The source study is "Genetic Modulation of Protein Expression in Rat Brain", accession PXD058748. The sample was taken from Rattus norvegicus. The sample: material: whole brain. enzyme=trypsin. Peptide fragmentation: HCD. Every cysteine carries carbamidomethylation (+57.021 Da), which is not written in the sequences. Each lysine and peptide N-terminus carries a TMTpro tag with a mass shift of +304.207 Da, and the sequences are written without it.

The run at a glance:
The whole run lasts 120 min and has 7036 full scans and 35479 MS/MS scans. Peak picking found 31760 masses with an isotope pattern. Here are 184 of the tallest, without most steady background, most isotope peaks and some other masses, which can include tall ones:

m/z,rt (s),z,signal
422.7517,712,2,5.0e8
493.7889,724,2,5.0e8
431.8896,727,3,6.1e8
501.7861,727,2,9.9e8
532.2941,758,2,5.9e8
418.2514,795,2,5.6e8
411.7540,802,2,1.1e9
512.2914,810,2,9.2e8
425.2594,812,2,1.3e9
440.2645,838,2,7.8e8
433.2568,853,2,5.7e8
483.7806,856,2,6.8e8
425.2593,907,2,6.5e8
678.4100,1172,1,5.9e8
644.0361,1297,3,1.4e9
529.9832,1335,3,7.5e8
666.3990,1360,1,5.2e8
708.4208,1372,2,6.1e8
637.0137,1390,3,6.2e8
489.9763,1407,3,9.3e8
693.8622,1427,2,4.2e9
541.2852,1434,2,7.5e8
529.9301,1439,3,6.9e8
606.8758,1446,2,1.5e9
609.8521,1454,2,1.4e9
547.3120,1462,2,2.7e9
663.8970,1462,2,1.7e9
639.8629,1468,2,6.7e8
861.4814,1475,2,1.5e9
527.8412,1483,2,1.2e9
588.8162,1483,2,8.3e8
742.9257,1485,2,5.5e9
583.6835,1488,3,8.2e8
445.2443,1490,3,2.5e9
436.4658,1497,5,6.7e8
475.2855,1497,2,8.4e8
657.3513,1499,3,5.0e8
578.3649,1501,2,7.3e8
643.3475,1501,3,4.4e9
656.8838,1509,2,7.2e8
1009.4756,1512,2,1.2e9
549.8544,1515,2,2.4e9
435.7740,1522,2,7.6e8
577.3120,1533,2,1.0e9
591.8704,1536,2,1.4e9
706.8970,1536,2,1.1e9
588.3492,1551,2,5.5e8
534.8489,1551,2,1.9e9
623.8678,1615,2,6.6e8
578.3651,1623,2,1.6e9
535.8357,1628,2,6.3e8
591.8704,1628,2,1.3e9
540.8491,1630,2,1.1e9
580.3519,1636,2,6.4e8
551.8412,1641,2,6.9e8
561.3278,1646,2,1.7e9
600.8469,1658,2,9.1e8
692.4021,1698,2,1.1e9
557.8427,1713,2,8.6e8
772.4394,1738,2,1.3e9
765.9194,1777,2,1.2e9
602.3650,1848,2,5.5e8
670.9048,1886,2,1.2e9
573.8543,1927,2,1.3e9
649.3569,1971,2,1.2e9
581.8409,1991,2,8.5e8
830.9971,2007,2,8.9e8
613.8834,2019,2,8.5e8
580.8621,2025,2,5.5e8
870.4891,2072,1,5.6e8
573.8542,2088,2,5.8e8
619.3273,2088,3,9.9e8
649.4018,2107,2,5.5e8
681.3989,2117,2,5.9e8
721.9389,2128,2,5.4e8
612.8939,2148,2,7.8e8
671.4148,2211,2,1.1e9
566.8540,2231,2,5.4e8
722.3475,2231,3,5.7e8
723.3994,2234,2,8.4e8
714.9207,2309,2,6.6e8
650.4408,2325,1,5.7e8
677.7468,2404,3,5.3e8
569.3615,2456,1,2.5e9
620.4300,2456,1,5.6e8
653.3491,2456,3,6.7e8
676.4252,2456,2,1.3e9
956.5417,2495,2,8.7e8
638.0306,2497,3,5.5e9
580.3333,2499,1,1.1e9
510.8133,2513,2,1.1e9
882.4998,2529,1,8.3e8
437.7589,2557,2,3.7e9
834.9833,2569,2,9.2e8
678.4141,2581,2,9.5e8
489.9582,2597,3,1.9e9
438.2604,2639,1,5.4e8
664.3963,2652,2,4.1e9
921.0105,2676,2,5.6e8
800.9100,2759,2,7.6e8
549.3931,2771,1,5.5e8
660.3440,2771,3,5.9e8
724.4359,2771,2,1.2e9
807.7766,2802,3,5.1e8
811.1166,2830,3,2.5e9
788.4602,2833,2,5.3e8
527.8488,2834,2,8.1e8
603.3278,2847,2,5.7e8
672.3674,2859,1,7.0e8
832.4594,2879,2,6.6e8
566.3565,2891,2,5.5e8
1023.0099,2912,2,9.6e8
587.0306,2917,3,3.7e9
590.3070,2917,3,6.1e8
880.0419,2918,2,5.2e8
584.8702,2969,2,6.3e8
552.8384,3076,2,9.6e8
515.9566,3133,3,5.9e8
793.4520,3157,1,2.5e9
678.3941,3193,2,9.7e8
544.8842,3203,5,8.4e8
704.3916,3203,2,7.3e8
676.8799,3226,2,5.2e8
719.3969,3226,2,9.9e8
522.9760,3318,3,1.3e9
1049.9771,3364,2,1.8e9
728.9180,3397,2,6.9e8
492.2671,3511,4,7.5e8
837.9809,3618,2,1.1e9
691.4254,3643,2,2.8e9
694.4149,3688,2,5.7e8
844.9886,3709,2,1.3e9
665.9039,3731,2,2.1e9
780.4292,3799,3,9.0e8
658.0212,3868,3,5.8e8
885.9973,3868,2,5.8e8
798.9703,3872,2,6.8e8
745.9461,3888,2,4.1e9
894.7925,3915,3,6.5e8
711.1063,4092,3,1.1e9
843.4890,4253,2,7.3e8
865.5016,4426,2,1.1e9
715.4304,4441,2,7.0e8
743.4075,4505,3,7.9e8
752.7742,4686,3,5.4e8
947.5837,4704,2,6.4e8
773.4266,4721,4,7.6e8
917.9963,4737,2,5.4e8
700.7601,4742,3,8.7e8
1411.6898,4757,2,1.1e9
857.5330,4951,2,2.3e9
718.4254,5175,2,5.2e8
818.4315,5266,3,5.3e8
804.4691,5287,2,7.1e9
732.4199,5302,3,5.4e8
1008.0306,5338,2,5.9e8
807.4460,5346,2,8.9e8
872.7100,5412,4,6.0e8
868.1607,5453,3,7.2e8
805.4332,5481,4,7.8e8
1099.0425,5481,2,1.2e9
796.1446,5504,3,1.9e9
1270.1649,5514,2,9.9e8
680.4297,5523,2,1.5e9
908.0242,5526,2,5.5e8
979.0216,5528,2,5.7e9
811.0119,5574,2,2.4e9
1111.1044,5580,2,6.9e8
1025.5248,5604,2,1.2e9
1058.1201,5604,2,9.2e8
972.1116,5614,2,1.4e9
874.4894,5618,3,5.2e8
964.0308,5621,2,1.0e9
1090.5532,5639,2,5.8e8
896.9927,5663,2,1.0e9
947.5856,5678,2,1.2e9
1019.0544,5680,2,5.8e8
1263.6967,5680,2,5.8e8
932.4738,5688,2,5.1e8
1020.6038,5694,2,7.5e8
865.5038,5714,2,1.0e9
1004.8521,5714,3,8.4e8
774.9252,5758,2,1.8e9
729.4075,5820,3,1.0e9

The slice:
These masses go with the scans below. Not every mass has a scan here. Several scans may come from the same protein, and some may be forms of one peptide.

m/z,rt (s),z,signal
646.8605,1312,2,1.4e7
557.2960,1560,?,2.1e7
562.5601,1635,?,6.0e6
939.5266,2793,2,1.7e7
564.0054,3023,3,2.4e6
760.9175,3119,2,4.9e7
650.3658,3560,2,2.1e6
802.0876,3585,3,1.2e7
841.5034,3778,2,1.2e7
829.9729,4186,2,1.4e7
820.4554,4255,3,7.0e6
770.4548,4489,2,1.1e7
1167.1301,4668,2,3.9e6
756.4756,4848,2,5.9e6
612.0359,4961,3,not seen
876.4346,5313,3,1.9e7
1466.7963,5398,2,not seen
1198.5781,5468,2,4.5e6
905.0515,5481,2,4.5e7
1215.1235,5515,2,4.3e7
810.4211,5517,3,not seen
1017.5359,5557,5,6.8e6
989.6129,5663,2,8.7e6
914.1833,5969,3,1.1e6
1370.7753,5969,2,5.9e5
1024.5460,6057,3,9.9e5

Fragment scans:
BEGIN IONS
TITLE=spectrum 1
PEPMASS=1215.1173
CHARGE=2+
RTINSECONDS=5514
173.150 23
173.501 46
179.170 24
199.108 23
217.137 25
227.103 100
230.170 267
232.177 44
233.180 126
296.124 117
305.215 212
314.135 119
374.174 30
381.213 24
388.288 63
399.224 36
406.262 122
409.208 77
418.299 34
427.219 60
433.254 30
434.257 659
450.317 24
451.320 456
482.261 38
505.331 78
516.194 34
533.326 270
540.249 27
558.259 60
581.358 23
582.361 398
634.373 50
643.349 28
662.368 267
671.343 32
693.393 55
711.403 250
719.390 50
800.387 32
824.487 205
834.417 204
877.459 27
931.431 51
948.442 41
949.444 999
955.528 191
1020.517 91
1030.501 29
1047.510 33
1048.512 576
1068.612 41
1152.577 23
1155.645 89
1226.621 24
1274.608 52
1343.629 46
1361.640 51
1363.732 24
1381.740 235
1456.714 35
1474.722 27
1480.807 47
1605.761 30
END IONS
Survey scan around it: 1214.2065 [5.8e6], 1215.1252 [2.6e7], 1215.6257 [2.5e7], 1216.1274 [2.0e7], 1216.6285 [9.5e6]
Proposed peptide: EVEGDDVPESIMLEMK (0.90)
Explained peaks:
  451.320 y(1)
  582.361 y(2)
  711.403 y(3)
  824.487 y(4)
  955.528 y(5)
  1068.612 y(6)
  1155.645 y(7)
  1381.740 y(9)
  1480.807 y(10)
  434.257 b(1)
  533.326 b(2)
  662.368 b(3)
  719.390 b(4)
  834.417 b(5)
  949.444 b(6)
  1048.512 b(7)
  1274.608 b(9)
  1361.640 b(10)
  1474.722 b(11)
  1605.761 b(12)
  693.393 y(3)-H2O
  1363.732 y(9)-H2O
  931.431 b(6)-H2O
  1030.501 b(7)-H2O
  1343.629 b(10)-H2O
  1456.714 b(11)-H2O
  406.262 a(1)
  505.331 a(2)
  634.373 a(3)
  1020.517 a(7)
  199.108 int. PE-CO
  227.103 int. PE
  296.124 int. PES-H2O
  314.135 int. PES
  374.174 int. MLE
  427.219 int. PESI
  558.259 int. PESIM
  671.343 int. PESIML
  305.215 whole tag

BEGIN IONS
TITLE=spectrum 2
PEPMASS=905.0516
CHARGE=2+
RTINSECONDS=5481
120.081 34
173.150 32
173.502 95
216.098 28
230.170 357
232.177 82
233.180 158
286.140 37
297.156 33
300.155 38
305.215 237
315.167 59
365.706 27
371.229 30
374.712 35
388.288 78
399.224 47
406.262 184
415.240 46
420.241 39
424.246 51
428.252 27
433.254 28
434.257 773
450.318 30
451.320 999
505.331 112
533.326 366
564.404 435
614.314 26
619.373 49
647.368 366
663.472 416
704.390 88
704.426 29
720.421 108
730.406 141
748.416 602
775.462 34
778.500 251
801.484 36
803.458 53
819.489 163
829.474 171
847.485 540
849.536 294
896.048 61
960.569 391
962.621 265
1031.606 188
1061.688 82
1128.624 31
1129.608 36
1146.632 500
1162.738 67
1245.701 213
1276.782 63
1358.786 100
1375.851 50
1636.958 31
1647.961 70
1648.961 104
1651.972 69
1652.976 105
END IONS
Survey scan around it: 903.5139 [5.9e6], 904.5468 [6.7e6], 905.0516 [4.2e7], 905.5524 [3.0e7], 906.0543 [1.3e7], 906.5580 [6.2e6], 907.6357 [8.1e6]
Proposed peptide: EVNTVLADVIK (0.99)
Explained peaks:
  451.320 y(1)
  564.404 y(2)
  663.472 y(3)
  778.500 y(4)
  849.536 y(5)
  962.621 y(6)
  1061.688 y(7)
  1162.738 y(8)
  1276.782 y(9)
  1375.851 y(10)
  434.257 b(1)
  533.326 b(2)
  647.368 b(3)
  748.416 b(4)
  847.485 b(5)
  960.569 b(6)
  1031.606 b(7)
  1146.632 b(8)
  1245.701 b(9)
  1358.786 b(10)
  730.406 b(4)-H2O
  829.474 b(5)-H2O
  1128.624 b(8)-H2O
  1129.608 b(8)-NH3
  406.262 a(1)
  505.331 a(2)
  619.373 a(3)
  720.421 a(4)
  819.489 a(5)
  896.048 prec-H2O++
  216.098 int. NT
  286.140 int. ADV
  297.156 int. VNT-H2O
  300.155 int. LAD
  315.167 int. VNT
  399.224 int. VLAD
  428.252 int. NTVL
  305.215 whole tag

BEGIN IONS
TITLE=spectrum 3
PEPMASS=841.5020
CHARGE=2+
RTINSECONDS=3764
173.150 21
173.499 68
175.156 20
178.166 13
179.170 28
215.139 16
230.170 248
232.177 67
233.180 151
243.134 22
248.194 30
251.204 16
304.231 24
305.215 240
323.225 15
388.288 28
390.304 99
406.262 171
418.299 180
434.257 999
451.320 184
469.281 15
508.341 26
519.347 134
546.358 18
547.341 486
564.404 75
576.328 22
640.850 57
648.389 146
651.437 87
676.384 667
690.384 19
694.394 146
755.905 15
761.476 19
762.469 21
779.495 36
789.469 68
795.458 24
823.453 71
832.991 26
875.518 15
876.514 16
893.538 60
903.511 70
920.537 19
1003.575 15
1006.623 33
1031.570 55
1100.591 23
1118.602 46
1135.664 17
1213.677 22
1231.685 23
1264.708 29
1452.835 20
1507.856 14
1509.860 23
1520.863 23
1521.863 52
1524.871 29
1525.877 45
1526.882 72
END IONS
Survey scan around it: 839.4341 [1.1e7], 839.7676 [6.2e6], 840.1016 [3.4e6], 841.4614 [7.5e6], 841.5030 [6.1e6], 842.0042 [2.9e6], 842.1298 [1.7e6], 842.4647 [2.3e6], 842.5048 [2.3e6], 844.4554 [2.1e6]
Proposed peptide: IEELNQSLK (0.99)
Explained peaks:
  451.320 y(1)
  564.404 y(2)
  651.437 y(3)
  779.495 y(4)
  893.538 y(5)
  1006.623 y(6)
  1135.664 y(7)
  1264.708 y(8)
  418.299 b(1)
  547.341 b(2)
  676.384 b(3)
  789.469 b(4)
  903.511 b(5)
  1031.570 b(6)
  1118.602 b(7)
  1231.685 b(8)
  762.469 y(4)-NH3
  876.514 y(5)-NH3
  1100.591 b(7)-H2O
  1213.677 b(8)-H2O
  390.304 a(1)
  519.347 a(2)
  648.389 a(3)
  761.476 a(4)
  875.518 a(5)
  1003.575 a(6)
  832.991 prec-NH3++
  215.139 int. EL-CO
  243.134 int. EL
  305.215 whole tag

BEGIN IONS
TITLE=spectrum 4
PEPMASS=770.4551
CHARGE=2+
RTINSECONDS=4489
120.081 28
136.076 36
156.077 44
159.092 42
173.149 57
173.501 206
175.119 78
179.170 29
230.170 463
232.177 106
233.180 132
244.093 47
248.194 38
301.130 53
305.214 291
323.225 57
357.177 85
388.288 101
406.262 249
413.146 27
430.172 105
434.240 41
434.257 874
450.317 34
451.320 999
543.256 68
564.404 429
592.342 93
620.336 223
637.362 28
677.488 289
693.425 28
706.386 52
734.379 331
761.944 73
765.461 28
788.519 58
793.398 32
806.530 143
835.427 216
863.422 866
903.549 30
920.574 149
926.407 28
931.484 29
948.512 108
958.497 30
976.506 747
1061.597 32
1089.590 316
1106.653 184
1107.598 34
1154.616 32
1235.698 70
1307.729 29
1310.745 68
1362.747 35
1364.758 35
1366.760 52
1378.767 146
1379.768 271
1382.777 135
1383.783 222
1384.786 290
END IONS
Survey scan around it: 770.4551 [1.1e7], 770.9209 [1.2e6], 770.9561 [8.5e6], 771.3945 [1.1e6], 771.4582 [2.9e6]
Proposed peptide: EWNELIK (0.99)
Explained peaks:
  451.320 y(1)
  564.404 y(2)
  677.488 y(3)
  806.530 y(4)
  920.574 y(5)
  1106.653 y(6)
  434.257 b(1)
  620.336 b(2)
  734.379 b(3)
  863.422 b(4)
  976.506 b(5)
  1089.590 b(6)
  788.519 y(4)-H2O
  903.549 y(5)-NH3
  958.497 b(5)-H2O
  406.262 a(1)
  592.342 a(2)
  706.386 a(3)
  835.427 a(4)
  948.512 a(5)
  1061.597 a(6)
  761.944 prec-NH3++
  244.093 int. NE
  301.130 int. WN
  357.177 int. NEL
  430.172 int. WNE
  543.256 int. WNEL
  159.092 Imm-W
  305.214 whole tag

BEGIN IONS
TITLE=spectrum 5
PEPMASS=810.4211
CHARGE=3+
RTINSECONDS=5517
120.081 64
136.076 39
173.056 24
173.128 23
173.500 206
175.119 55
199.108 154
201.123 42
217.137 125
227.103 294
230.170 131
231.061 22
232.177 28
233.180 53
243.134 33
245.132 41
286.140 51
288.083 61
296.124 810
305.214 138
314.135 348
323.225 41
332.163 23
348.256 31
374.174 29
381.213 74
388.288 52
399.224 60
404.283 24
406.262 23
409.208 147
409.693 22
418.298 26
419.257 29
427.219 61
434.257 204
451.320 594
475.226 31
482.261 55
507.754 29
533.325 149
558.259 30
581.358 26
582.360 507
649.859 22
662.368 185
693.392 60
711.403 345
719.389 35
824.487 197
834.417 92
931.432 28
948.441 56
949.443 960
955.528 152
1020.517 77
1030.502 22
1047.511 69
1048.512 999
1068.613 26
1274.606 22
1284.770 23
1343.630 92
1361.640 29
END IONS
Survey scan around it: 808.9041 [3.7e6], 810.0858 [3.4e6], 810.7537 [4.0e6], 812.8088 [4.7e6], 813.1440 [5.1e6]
The same neutral mass as scan 1, in a different charge state and at about the same time. The peaks in common include that scan's b(9), b(10), y(1), y(2), y(3), y(4), y(5) and y(6).
Proposed peptide: EVEGDDVPESIMLEMK (0.99)
Explained peaks:
  451.320 y(1)
  582.360 y(2)
  711.403 y(3)
  824.487 y(4)
  955.528 y(5)
  1068.613 y(6)
  434.257 b(1)
  533.325 b(2)
  662.368 b(3)
  719.389 b(4)
  834.417 b(5)
  949.443 b(6)
  1048.512 b(7)
  1274.606 b(9)
  1361.640 b(10)
  693.392 y(3)-H2O
  931.432 b(6)-H2O
  1030.502 b(7)-H2O
  1343.630 b(10)-H2O
  406.262 a(1)
  1020.517 a(7)
  173.056 int. GD
  173.128 int. SI-CO
  199.108 int. PE-CO
  201.123 int. SI
  217.137 int. IM-CO
  227.103 int. PE
  231.061 int. DD
  243.134 int. LE
  245.132 int. IM
  286.140 int. VEG
  288.083 int. GDD
  296.124 int. PES-H2O
  314.135 int. PES
  332.163 int. SIM
  374.174 int. MLE
  427.219 int. PESI
  558.259 int. PESIM
  305.214 whole tag

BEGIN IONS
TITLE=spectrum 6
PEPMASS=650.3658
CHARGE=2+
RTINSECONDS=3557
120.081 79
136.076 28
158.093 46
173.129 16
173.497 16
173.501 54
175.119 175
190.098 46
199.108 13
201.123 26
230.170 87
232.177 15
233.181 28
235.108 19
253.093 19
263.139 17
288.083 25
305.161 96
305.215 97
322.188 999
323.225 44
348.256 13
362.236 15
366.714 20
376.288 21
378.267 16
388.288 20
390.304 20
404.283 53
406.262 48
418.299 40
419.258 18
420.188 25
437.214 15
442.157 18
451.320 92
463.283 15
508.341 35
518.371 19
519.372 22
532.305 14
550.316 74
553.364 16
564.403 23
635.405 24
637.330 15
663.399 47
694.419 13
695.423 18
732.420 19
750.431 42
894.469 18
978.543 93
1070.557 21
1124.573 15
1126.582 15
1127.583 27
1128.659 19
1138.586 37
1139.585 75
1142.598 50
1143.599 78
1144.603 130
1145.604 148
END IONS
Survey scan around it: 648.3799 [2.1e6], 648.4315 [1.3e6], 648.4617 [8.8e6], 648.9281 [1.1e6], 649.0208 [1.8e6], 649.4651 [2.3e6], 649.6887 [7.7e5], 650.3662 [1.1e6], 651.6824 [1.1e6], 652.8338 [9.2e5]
Proposed peptide: TGSISLDFR (0.99)
Explained peaks:
  175.119 y(1)
  322.188 y(2)
  437.214 y(3)
  637.330 y(5)
  894.469 y(8)
  406.262 b(1)
  463.283 b(2)
  550.316 b(3)
  663.399 b(4)
  750.431 b(5)
  978.543 b(7)
  158.093 y(1)-NH3
  305.161 y(2)-NH3
  420.188 y(3)-NH3
  532.305 b(3)-H2O
  732.420 b(5)-H2O
  378.267 a(1)
  635.405 a(4)
  173.129 int. SI-CO
  201.123 int. SI
  120.081 Imm-F
  305.215 whole tag

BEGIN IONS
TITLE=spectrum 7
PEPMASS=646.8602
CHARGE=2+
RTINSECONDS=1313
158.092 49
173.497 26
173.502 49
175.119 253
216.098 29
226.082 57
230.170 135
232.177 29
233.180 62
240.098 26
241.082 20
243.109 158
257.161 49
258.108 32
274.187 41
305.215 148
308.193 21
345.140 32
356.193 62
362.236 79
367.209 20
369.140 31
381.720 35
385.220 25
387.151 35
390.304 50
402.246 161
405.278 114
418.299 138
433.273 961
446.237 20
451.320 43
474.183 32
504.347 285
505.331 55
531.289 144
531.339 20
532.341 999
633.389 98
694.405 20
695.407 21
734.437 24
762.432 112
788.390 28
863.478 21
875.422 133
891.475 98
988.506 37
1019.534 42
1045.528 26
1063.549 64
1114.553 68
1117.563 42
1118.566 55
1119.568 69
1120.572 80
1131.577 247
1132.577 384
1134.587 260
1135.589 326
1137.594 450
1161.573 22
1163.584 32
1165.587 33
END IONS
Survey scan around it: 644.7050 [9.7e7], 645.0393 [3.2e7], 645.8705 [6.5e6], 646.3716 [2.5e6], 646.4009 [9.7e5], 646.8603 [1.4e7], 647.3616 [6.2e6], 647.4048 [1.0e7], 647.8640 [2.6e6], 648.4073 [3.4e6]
Proposed peptide: LSQEEQVR (0.99)
Explained peaks:
  175.119 y(1)
  274.187 y(2)
  402.246 y(3)
  531.289 y(4)
  788.390 y(6)
  875.422 y(7)
  418.299 b(1)
  505.331 b(2)
  633.389 b(3)
  762.432 b(4)
  891.475 b(5)
  1019.534 b(6)
  158.092 y(1)-NH3
  257.161 y(2)-NH3
  385.220 y(3)-NH3
  390.304 a(1)
  734.437 a(4)
  863.478 a(5)
  345.140 int. SQE
  369.140 int. QEE-H2O
  387.151 int. QEE
  474.183 int. SQEE
  305.215 whole tag

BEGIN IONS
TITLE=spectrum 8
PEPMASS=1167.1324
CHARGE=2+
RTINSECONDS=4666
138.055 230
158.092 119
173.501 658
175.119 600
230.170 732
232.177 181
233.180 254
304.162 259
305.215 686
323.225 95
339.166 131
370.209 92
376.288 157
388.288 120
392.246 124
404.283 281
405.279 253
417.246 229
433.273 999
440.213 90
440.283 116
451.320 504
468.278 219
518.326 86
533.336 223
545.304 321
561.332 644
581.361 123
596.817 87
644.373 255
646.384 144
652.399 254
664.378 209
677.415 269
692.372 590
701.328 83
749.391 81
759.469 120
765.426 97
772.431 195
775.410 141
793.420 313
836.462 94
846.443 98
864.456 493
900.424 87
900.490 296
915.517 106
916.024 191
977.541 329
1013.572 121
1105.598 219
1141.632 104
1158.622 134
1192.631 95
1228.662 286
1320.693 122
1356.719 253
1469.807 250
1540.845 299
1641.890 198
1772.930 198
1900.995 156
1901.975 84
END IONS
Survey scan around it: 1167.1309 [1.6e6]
Proposed peptide: QQMTALQSQLQQVQLER (0.99)
Explained peaks:
  175.119 y(1)
  304.162 y(2)
  417.246 y(3)
  545.304 y(4)
  644.373 y(5)
  772.431 y(6)
  900.490 y(7)
  1013.572 y(8)
  1141.632 y(9)
  1228.662 y(10)
  1356.719 y(11)
  1469.807 y(12)
  1540.845 y(13)
  1641.890 y(14)
  1772.930 y(15)
  1900.995 y(16)
  433.273 b(1)
  561.332 b(2)
  692.372 b(3)
  793.420 b(4)
  864.456 b(5)
  977.541 b(6)
  1105.598 b(7)
  1192.631 b(8)
  1320.693 b(9)
  158.092 y(1)-NH3
  775.410 b(4)-H2O
  846.443 b(5)-H2O
  405.279 a(1)
  533.336 a(2)
  664.378 a(3)
  765.426 a(4)
  836.462 a(5)
  1158.622 prec-NH3++
  370.209 int. QLQ
  305.215 whole tag

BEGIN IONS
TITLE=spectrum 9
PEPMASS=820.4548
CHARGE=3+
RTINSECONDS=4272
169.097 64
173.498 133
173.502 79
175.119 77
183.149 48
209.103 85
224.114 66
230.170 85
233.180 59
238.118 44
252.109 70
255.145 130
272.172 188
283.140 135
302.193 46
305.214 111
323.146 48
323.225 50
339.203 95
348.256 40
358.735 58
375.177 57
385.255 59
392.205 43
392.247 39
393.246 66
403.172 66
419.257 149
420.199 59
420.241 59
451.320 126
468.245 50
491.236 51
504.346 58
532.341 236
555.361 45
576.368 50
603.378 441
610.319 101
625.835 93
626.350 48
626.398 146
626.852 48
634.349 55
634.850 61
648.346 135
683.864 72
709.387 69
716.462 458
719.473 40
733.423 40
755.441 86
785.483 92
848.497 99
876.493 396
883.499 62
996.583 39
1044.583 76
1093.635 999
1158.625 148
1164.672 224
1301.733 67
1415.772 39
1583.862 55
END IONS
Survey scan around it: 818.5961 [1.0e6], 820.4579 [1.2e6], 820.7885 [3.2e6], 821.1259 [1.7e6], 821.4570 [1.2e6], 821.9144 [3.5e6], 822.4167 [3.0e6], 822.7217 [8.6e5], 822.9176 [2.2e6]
Proposed peptide: NLALCPANHAPLQEAAVIPR (0.99)
Explained peaks:
  175.119 y(1)
  272.172 y(2)
  385.255 y(3)
  555.361 y(5)
  626.398 y(6)
  755.441 y(7)
  883.499 y(8)
  996.583 y(9)
  1093.635 y(10)
  1164.672 y(11)
  1301.733 y(12)
  1415.772 y(13)
  1583.862 y(15)
  419.257 b(1)
  532.341 b(2)
  603.378 b(3)
  716.462 b(4)
  876.493 b(5)
  1044.583 b(7)
  1158.625 b(8)
  648.346 b(9)++
  683.864 b(10)++
  255.145 y(2)-NH3
  504.346 a(2)
  848.497 a(5)
  169.097 int. PA
  209.103 int. HA
  224.114 int. NH-CO
  252.109 int. NH
  283.140 int. PAN
  323.146 int. ANH
  339.203 int. PLQ
  420.199 int. PANH
  468.245 int. PLQE
  491.236 int. PANHA
  610.319 int. PLQEAA
  305.214 whole tag

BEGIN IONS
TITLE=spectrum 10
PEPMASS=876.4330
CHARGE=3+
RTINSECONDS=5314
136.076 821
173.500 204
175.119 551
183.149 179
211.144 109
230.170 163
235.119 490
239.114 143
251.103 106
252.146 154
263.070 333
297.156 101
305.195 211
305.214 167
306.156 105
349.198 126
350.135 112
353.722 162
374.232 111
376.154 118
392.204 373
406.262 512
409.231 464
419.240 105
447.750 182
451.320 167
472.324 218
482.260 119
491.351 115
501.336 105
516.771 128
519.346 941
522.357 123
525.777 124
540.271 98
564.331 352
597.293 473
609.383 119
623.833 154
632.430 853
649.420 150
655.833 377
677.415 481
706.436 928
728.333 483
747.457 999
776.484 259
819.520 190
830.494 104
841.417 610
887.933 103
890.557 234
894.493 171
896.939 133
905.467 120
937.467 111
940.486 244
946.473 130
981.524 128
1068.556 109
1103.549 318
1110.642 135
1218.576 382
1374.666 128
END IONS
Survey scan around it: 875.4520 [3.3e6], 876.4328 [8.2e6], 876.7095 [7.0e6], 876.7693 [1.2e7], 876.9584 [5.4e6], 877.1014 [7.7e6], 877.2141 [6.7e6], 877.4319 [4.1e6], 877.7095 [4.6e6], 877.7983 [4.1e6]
Proposed peptide: TIIDM(ox)SSANGVDYVIMGMPHR (0.99)
Explained peaks:
  175.119 y(1)
  409.231 y(3)
  540.271 y(4)
  597.293 y(5)
  728.333 y(6)
  841.417 y(7)
  940.486 y(8)
  1103.549 y(9)
  1218.576 y(10)
  1374.666 y(12)
  406.262 b(1)
  519.346 b(2)
  632.430 b(3)
  747.457 b(4)
  894.493 b(5)
  981.524 b(6)
  1068.556 b(7)
  392.204 y(3)-NH3
  501.336 b(2)-H2O
  830.494 b(5)-CH4SO
  491.351 a(2)
  235.119 int. PH
  263.070 int. DM(ox)
  376.154 int. IDM(ox)
  136.076 Imm-Y
  305.214 whole tag

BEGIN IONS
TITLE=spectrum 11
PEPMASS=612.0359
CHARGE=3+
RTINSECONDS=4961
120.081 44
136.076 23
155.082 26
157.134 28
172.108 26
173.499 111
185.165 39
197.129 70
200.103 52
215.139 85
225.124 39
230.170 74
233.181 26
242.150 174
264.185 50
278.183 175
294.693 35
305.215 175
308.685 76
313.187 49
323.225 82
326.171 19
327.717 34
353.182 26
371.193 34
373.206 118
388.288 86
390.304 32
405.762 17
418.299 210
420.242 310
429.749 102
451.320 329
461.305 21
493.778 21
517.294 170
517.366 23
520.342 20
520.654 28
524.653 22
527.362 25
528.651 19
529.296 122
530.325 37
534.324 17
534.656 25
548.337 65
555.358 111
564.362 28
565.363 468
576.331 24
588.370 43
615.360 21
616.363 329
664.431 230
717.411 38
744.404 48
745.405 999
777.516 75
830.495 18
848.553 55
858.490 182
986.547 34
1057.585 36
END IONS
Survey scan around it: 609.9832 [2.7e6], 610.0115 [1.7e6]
Proposed peptide: DPVEIQALVNK (0.99)
Explained peaks:
  451.320 y(1)
  565.363 y(2)
  664.431 y(3)
  777.516 y(4)
  848.553 y(5)
  420.242 b(1)
  517.294 b(2)
  616.363 b(3)
  745.405 b(4)
  858.490 b(5)
  986.547 b(6)
  1057.585 b(7)
  548.337 y(2)-NH3
  588.370 a(3)
  717.411 a(4)
  830.495 a(5)
  172.108 int. QA-CO
  197.129 int. PV
  200.103 int. QA
  242.150 int. IQ
  313.187 int. IQA
  326.171 int. PVE
  353.182 int. EIQ-H2O
  371.193 int. EIQ
  305.215 whole tag

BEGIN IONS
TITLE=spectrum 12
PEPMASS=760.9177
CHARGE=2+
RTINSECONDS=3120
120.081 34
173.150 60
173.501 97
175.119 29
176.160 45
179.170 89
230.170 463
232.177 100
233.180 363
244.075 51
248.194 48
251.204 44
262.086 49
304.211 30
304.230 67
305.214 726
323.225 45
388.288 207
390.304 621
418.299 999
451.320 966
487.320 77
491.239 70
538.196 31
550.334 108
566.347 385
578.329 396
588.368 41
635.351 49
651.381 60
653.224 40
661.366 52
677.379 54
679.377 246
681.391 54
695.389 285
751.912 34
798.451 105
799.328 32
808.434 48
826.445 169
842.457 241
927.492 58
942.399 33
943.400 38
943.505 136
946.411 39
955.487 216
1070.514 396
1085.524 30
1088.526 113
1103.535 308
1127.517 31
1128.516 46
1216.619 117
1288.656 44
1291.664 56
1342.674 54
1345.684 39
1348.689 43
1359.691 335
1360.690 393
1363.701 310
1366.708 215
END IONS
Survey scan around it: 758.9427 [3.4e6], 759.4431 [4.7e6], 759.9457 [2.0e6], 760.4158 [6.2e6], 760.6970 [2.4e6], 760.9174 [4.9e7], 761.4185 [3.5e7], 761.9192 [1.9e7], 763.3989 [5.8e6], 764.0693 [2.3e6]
Proposed peptide: ICTFEDK (0.99)
Explained peaks:
  451.320 y(1)
  566.347 y(2)
  695.389 y(3)
  842.457 y(4)
  943.505 y(5)
  1103.535 y(6)
  418.299 b(1)
  578.329 b(2)
  679.377 b(3)
  826.445 b(4)
  955.487 b(5)
  1070.514 b(6)
  677.379 y(3)-H2O
  1085.524 y(6)-H2O
  661.366 b(3)-H2O
  808.434 b(4)-H2O
  390.304 a(1)
  550.334 a(2)
  651.381 a(3)
  798.451 a(4)
  927.492 a(5)
  751.912 prec-H2O++
  244.075 int. CT-H2O
  262.086 int. CT
  538.196 int. CTFE
  120.081 Imm-F
  305.214 whole tag

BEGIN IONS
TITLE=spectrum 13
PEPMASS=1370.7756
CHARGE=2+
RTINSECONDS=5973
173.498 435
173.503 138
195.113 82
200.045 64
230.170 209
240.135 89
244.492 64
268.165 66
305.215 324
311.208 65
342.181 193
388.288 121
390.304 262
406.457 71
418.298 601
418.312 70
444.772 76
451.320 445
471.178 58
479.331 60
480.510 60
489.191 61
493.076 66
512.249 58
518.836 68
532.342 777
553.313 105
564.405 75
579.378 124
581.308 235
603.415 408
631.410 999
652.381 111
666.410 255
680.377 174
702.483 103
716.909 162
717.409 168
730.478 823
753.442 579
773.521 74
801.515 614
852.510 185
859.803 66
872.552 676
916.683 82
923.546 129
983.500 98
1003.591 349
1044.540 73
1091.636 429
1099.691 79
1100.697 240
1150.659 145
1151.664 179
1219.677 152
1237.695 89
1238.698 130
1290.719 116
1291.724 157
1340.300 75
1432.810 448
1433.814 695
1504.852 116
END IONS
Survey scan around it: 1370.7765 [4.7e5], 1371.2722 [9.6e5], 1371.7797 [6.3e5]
Proposed peptide: INVVAAMFSAPPFPAAVSSQK (0.99)
Explained peaks:
  451.320 y(1)
  579.378 y(2)
  666.410 y(3)
  753.442 y(4)
  852.510 y(5)
  923.546 y(6)
  1091.636 y(8)
  1238.698 y(9)
  1432.810 y(11)
  716.909 y(11)++
  418.298 b(1)
  532.342 b(2)
  631.410 b(3)
  730.478 b(4)
  801.515 b(5)
  872.552 b(6)
  1003.591 b(7)
  1150.659 b(8)
  1237.695 b(9)
  1219.677 b(9)-H2O
  1290.719 b(10)-H2O
  390.304 a(1)
  603.415 a(3)
  702.483 a(4)
  773.521 a(5)
  195.113 int. PP
  240.135 int. PAA
  342.181 int. PPF
  581.308 int. PPFPAA
  305.215 whole tag
  717.409 y(11)++ isotope
  1151.664 b(8) isotope
  1291.724 b(10)-H2O isotope
  1433.814 y(11) isotope

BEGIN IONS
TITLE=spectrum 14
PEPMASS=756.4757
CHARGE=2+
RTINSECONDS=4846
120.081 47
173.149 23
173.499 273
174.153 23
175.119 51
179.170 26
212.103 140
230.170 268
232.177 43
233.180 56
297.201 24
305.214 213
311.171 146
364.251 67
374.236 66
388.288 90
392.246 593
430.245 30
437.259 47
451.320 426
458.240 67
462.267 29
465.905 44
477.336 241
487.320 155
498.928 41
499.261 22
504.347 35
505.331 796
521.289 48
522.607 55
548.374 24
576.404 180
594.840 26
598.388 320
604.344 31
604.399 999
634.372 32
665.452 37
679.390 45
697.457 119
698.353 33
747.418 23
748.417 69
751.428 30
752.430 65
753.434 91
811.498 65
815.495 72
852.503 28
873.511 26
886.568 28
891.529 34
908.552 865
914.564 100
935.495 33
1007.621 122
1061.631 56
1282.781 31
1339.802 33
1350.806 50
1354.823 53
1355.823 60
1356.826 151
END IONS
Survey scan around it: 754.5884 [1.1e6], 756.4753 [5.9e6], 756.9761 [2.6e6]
Proposed peptide: SIVPNVFK (0.99)
Explained peaks:
  451.320 y(1)
  598.388 y(2)
  697.457 y(3)
  811.498 y(4)
  908.552 y(5)
  1007.621 y(6)
  392.246 b(1)
  505.331 b(2)
  604.399 b(3)
  815.495 b(5)
  914.564 b(6)
  1061.631 b(7)
  891.529 y(5)-NH3
  487.320 b(2)-H2O
  364.251 a(1)
  477.336 a(2)
  576.404 a(3)
  886.568 a(6)
  212.103 int. PN
  311.171 int. VPN
  458.240 int. PNVF
  120.081 Imm-F
  305.214 whole tag

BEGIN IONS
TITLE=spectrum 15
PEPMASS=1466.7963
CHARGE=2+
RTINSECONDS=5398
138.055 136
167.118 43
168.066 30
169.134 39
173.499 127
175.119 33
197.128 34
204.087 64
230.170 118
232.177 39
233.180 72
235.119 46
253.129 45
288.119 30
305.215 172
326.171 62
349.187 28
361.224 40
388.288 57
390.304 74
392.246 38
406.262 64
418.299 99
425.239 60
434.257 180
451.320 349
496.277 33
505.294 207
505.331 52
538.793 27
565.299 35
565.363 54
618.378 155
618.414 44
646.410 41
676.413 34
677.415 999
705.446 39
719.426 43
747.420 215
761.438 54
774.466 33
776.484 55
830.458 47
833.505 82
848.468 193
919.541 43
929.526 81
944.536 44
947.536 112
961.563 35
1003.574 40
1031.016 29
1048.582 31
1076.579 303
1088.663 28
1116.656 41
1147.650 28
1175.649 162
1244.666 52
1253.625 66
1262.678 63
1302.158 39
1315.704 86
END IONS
Proposed peptide: EALETVEVSAPVEVVDQGVPEK (0.90)
Explained peaks:
  451.320 y(1)
  677.415 y(3)
  776.484 y(4)
  833.505 y(5)
  961.563 y(6)
  434.257 b(1)
  505.294 b(2)
  618.378 b(3)
  747.420 b(4)
  848.468 b(5)
  947.536 b(6)
  1076.579 b(7)
  1175.649 b(8)
  1262.678 b(9)
  944.536 y(6)-NH3
  830.458 b(5)-H2O
  929.526 b(6)-H2O
  1244.666 b(9)-H2O
  1315.704 b(10)-H2O
  406.262 a(1)
  719.426 a(4)
  919.541 a(6)
  1048.582 a(7)
  1147.650 a(8)
  169.134 int. PV-CO
  197.128 int. PV
  326.171 int. PVE
  425.239 int. PVEV
  305.215 whole tag

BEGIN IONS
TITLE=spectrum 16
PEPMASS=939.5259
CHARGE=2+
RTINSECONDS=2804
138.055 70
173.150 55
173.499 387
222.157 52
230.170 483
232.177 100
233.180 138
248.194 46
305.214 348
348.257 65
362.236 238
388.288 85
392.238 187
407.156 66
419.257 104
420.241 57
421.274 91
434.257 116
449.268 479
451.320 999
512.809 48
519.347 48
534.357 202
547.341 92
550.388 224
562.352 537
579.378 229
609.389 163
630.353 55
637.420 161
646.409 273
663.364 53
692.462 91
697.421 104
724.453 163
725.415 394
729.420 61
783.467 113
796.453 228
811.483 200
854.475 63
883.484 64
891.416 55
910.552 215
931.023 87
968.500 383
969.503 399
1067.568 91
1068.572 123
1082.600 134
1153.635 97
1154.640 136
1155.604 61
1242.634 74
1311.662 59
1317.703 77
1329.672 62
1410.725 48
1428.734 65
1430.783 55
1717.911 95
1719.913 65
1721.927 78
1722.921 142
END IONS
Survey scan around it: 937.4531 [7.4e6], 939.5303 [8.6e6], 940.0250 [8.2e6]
Proposed peptide: GSIYAGDVSSSVK (0.99)
Explained peaks:
  451.320 y(1)
  550.388 y(2)
  637.420 y(3)
  724.453 y(4)
  811.483 y(5)
  910.552 y(6)
  1082.600 y(8)
  1153.635 y(9)
  362.236 b(1)
  449.268 b(2)
  562.352 b(3)
  725.415 b(4)
  796.453 b(5)
  968.500 b(7)
  1067.568 b(8)
  421.274 a(2)
  534.357 a(3)
  697.421 a(4)
  407.156 int. YAGD
  305.214 whole tag
  969.503 b(7) isotope
  1154.640 y(9) isotope

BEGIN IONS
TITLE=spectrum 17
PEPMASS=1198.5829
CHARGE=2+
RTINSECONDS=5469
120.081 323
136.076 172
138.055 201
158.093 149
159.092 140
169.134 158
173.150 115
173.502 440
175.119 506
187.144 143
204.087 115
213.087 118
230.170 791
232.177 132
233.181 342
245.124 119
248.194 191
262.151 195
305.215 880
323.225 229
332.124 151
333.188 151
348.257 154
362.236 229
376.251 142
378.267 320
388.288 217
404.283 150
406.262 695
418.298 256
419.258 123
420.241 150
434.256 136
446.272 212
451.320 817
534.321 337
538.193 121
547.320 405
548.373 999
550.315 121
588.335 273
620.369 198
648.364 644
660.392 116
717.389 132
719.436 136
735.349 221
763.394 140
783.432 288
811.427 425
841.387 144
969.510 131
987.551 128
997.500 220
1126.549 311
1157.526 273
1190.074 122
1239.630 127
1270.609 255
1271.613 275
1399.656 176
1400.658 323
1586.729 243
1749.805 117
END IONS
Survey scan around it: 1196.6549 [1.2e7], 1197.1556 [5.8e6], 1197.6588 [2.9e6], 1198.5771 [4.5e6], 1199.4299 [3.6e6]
Proposed peptide: TQNYWEICSFSETLASR (0.99)
Explained peaks:
  175.119 y(1)
  262.151 y(2)
  333.188 y(3)
  446.272 y(4)
  547.320 y(5)
  763.394 y(7)
  1157.526 y(10)
  1270.609 y(11)
  406.262 b(1)
  534.321 b(2)
  648.364 b(3)
  811.427 b(4)
  997.500 b(5)
  1126.549 b(6)
  1239.630 b(7)
  1399.656 b(8)
  158.093 y(1)-NH3
  245.124 y(2)-NH3
  378.267 a(1)
  620.369 a(3)
  783.432 a(4)
  969.510 a(5)
  1190.074 prec-NH3++
  120.081 Imm-F
  136.076 Imm-Y
  159.092 Imm-W
  305.215 whole tag
  1271.613 y(11) isotope

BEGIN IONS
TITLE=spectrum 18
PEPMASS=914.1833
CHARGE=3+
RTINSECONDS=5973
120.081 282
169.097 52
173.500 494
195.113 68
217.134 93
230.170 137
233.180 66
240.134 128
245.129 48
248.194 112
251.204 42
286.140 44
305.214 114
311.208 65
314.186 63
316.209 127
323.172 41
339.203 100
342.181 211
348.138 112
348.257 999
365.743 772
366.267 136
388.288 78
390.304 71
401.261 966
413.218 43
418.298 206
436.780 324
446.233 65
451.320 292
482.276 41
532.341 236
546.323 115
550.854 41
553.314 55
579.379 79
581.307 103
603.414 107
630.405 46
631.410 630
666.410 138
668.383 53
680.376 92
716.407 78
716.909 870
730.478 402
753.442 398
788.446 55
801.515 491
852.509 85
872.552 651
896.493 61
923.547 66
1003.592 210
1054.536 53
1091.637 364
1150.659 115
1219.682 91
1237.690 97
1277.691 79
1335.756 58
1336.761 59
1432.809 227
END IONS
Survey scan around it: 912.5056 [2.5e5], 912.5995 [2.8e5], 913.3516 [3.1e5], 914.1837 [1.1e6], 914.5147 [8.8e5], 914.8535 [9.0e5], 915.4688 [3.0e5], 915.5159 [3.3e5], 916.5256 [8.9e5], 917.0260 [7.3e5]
Same neutral mass as scan 13, at another charge and at about the same time. The peaks in common include scan 13's y(2), y(3), y(4), y(5), y(6), y(8), y(11) and y(11)++.
Proposed peptide: INVVAAMFSAPPFPAAVSSQK (0.99)
Explained peaks:
  451.320 y(1)
  579.379 y(2)
  666.410 y(3)
  753.442 y(4)
  852.509 y(5)
  923.547 y(6)
  1091.637 y(8)
  546.323 y(8)++
  1335.756 y(10)
  668.383 y(10)++
  1432.809 y(11)
  716.909 y(11)++
  418.298 b(1)
  532.341 b(2)
  631.410 b(3)
  730.478 b(4)
  801.515 b(5)
  872.552 b(6)
  1003.592 b(7)
  1150.659 b(8)
  1237.690 b(9)
  1219.682 b(9)-H2O
  390.304 a(1)
  603.414 a(3)
  169.097 int. AP
  195.113 int. PP
  217.134 int. PF-CO
  240.134 int. PAA
  245.129 int. PF
  339.203 int. PAAV
  342.181 int. PPF
  413.218 int. APPF
  581.307 int. PPFPAA
  120.081 Imm-F
  305.214 whole tag
  1336.761 y(10) isotope

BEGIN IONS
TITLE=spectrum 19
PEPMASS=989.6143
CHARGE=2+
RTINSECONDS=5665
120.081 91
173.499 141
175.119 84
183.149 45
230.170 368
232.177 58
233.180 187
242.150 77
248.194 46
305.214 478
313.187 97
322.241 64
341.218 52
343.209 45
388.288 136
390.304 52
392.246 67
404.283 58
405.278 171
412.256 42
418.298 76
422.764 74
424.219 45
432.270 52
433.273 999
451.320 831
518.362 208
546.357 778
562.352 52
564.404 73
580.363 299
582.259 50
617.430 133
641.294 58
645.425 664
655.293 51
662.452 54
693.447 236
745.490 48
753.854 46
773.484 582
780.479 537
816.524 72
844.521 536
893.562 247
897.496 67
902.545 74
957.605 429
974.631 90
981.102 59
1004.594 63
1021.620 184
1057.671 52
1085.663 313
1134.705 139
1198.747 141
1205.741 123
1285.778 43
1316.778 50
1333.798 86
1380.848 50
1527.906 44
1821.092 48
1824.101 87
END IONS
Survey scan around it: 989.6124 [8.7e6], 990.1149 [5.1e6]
Proposed peptide: QLVQALQISLEK (0.99)
Explained peaks:
  451.320 y(1)
  580.363 y(2)
  693.447 y(3)
  780.479 y(4)
  893.562 y(5)
  1021.620 y(6)
  1134.705 y(7)
  1205.741 y(8)
  1333.798 y(9)
  433.273 b(1)
  546.357 b(2)
  645.425 b(3)
  773.484 b(4)
  844.521 b(5)
  957.605 b(6)
  1085.663 b(7)
  1198.747 b(8)
  1285.778 b(9)
  1527.906 b(11)
  562.352 y(2)-H2O
  1004.594 y(6)-NH3
  1316.778 y(9)-NH3
  1380.848 b(10)-H2O
  405.278 a(1)
  518.362 a(2)
  617.430 a(3)
  745.490 a(4)
  816.524 a(5)
  1057.671 a(7)
  981.102 prec-NH3++
  242.150 int. LQ
  313.187 int. QAL
  341.218 int. LVQ
  412.256 int. LVQA
  305.214 whole tag

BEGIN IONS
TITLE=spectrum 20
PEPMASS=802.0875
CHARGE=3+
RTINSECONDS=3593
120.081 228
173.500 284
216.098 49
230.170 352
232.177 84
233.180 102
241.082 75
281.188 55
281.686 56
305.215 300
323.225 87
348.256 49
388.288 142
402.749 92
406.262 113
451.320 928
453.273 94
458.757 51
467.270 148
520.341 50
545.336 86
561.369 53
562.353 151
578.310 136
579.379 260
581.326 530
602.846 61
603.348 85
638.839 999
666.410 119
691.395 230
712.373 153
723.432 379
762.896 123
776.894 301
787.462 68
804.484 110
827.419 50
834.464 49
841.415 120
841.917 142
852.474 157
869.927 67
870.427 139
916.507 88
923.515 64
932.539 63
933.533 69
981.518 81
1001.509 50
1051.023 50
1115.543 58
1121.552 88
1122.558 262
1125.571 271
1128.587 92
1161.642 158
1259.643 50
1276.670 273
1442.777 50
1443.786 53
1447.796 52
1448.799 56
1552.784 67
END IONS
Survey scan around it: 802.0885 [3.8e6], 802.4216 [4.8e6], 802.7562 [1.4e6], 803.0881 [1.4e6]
Proposed peptide: TRLEELDDFEEGSQK (0.99)
Explained peaks:
  451.320 y(1)
  579.379 y(2)
  666.410 y(3)
  723.432 y(4)
  852.474 y(5)
  981.518 y(6)
  1128.587 y(7)
  406.262 b(1)
  281.686 b(2)++
  804.484 b(4)
  402.749 b(4)++
  933.533 b(5)
  467.270 b(5)++
  1161.642 b(7)
  581.326 b(7)++
  1276.670 b(8)
  638.839 b(8)++
  712.373 b(9)++
  1552.784 b(10)
  776.894 b(10)++
  841.415 b(11)++
  869.927 b(12)++
  561.369 y(2)-H2O
  834.464 y(5)-H2O
  545.336 b(2)-NH3
  787.462 b(4)-NH3
  916.507 b(5)-NH3
  458.757 b(5)-NH3++
  1259.643 b(8)-NH3
  216.098 int. SQ
  120.081 Imm-F
  305.215 whole tag
  841.917 b(11)++ isotope
  870.427 b(12)++ isotope

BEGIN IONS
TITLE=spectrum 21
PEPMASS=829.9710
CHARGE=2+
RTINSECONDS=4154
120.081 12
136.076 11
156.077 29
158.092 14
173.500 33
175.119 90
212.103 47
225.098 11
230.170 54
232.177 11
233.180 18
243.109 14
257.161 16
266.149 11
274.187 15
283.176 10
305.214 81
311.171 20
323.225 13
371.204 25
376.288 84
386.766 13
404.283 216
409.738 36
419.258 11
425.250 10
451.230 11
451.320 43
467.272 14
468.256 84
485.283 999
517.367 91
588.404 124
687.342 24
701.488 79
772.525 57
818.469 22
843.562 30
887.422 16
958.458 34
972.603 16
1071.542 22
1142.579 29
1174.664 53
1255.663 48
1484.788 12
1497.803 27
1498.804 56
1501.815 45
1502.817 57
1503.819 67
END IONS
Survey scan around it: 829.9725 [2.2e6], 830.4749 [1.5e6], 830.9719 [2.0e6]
Proposed peptide: VLALAAESDPNVR (0.99)
Explained peaks:
  175.119 y(1)
  274.187 y(2)
  485.283 y(4)
  687.342 y(6)
  887.422 y(8)
  958.458 y(9)
  1071.542 y(10)
  1142.579 y(11)
  1255.663 y(12)
  404.283 b(1)
  517.367 b(2)
  588.404 b(3)
  701.488 b(4)
  772.525 b(5)
  843.562 b(6)
  972.603 b(7)
  1174.664 b(9)
  158.092 y(1)-NH3
  257.161 y(2)-NH3
  371.204 y(3)-NH3
  467.272 y(4)-H2O
  468.256 y(4)-NH3
  376.288 a(1)
  212.103 int. PN
  311.171 int. PNV
  305.214 whole tag

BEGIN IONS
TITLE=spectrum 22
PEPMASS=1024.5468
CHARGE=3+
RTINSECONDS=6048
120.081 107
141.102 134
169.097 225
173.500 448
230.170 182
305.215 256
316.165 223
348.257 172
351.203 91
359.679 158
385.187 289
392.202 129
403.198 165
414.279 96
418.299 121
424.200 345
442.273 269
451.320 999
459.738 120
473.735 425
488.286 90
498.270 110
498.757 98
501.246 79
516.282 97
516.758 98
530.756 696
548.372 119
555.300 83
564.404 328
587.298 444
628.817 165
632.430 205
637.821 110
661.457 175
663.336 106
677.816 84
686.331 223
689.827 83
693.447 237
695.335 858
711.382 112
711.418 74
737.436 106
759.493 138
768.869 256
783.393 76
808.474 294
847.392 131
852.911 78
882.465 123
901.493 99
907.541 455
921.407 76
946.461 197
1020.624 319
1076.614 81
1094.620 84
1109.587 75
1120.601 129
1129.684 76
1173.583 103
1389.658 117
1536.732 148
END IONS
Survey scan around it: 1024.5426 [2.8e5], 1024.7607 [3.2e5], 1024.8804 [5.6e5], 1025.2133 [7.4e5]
Proposed peptide: HM(ox)EEVNLTDFPAFSIIVDELK (0.99)
Explained peaks:
  451.320 y(1)
  564.404 y(2)
  693.447 y(3)
  808.474 y(4)
  907.541 y(5)
  1020.624 y(6)
  442.273 b(1)
  359.679 b(3)++
  847.392 b(4)
  424.200 b(4)++
  946.461 b(5)
  473.735 b(5)++
  530.756 b(6)++
  1173.583 b(7)
  587.298 b(7)++
  637.821 b(8)++
  1389.658 b(9)
  695.335 b(9)++
  1536.732 b(10)
  768.869 b(10)++
  852.911 b(12)++
  711.418 y(10)-NH3++
  783.393 b(4)-CH4SO
  882.465 b(5)-CH4SO
  1109.587 b(7)-CH4SO
  628.817 b(8)-H2O++
  686.331 b(9)-H2O++
  414.279 a(1)
  141.102 int. PA-CO
  169.097 int. PA
  316.165 int. FPA
  403.198 int. PAFS
  516.282 int. PAFSI
  120.081 Imm-F
  305.215 whole tag

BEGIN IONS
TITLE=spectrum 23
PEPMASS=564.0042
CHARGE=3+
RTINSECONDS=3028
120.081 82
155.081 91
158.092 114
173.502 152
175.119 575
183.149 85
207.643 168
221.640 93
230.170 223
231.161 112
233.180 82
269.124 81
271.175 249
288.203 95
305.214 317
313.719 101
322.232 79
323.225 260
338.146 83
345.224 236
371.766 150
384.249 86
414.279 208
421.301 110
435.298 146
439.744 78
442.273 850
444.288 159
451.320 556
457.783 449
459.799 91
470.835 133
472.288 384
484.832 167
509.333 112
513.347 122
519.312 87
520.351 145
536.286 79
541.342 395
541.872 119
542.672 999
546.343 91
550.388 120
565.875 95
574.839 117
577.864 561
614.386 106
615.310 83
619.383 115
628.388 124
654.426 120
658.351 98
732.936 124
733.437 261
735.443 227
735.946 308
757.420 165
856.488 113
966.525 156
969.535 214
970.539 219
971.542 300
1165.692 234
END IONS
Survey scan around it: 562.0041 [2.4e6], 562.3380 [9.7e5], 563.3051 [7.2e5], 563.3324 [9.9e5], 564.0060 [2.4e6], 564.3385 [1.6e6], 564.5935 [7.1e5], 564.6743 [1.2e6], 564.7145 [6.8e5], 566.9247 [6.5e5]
Proposed peptide: RPIVVVADTM(ox)LR (0.99)
Explained peaks:
  175.119 y(1)
  288.203 y(2)
  536.286 y(4)
  231.161 b(1)++
  435.298 b(5)++
  484.832 b(6)++
  520.351 b(7)++
  577.864 b(8)++
  628.388 b(9)++
  158.092 y(1)-NH3
  271.175 y(2)-NH3
  472.288 y(4)-CH4SO
  658.351 y(6)-CH4SO
  757.420 y(7)-CH4SO
  856.488 y(8)-CH4SO
  1165.692 y(11)-CH4SO
  541.342 b(2)-NH3
  654.426 b(3)-NH3
  619.383 b(9)-H2O++
  542.672 prec-CH4SO+++
  305.214 whole tag

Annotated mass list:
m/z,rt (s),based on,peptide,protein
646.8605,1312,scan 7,LSQEEQVR,Psd
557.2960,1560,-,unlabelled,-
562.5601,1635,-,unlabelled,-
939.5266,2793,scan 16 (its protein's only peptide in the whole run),GSIYAGDVSSSVK,Adgrl1 (rests on one peptide)
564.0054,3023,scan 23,RPIVVVADTM(ox)LR,Otud7b
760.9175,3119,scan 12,ICTFEDK,Epm2aip1
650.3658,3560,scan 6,TGSISLDFR,Nrxn2
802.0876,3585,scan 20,TRLEELDDFEEGSQK,Vps35l
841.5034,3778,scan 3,IEELNQSLK,Vps35l
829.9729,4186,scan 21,VLALAAESDPNVR,Nrxn2
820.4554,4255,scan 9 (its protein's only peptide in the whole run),NLALCPANHAPLQEAAVIPR,Jup (rests on one peptide)
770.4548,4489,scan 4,EWNELIK,Otud7b
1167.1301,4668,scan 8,QQMTALQSQLQQVQLER,Golga3
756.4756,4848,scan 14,SIVPNVFK,Usp11
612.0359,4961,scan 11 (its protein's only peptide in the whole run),DPVEIQALVNK,Lyrm4 (rests on one peptide)
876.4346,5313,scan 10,TIIDM(ox)SSANGVDYVIMGMPHR,Ogdh
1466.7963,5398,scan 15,EALETVEVSAPVEVVDQGVPEK,Eif5b
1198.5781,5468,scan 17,TQNYWEICSFSETLASR,Plcl1
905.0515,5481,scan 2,EVNTVLADVIK,Vps35l
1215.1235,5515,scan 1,EVEGDDVPESIMLEMK,Hnrnpul2
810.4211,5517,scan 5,EVEGDDVPESIMLEMK,Hnrnpul2
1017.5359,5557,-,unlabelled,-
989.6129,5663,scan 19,QLVQALQISLEK,Golga3
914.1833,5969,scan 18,INVVAAMFSAPPFPAAVSSQK,Psd
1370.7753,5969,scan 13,INVVAAMFSAPPFPAAVSSQK,Psd
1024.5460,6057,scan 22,HM(ox)EEVNLTDFPAFSIIVDELK,Epm2aip1

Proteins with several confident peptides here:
- Scans 2, 3 and 20: 3 peptides of VPS35 endosomal protein-sorting factor-like (Vps35l, Q5XI83). These scans cover residues 160-174, 188-196 and 521-531 of its 936 residues.
- Scans 4 and 23: 2 peptides of ubiquitinyl hydrolase 1 (Otud7b, A0A0G2K5N0). These scans cover residues 280-286 and 331-342 of its 864 residues.
- Scans 6 and 21: 2 peptides of Neurexin-2 (Nrxn2, Q63374). These scans cover residues 514-522 and 1323-1335 of its 1715 residues.
- Scans 7, 13 and 18: 2 peptides of PH and SEC7 domain-containing protein 1 (Psd, Q9ESQ7). These scans cover residues 489-509 and 523-530 of its 649 residues.
- Scans 8 and 19: 2 peptides of Golgin A3 (Golga3, D3ZLD5). These scans cover residues 534-550 and 1168-1179 of its 1487 residues.
- Scans 12 and 22: 2 peptides of RCG25289 (Epm2aip1, A6I3J2). These scans cover residues 413-419 and 426-446 of its 640 residues.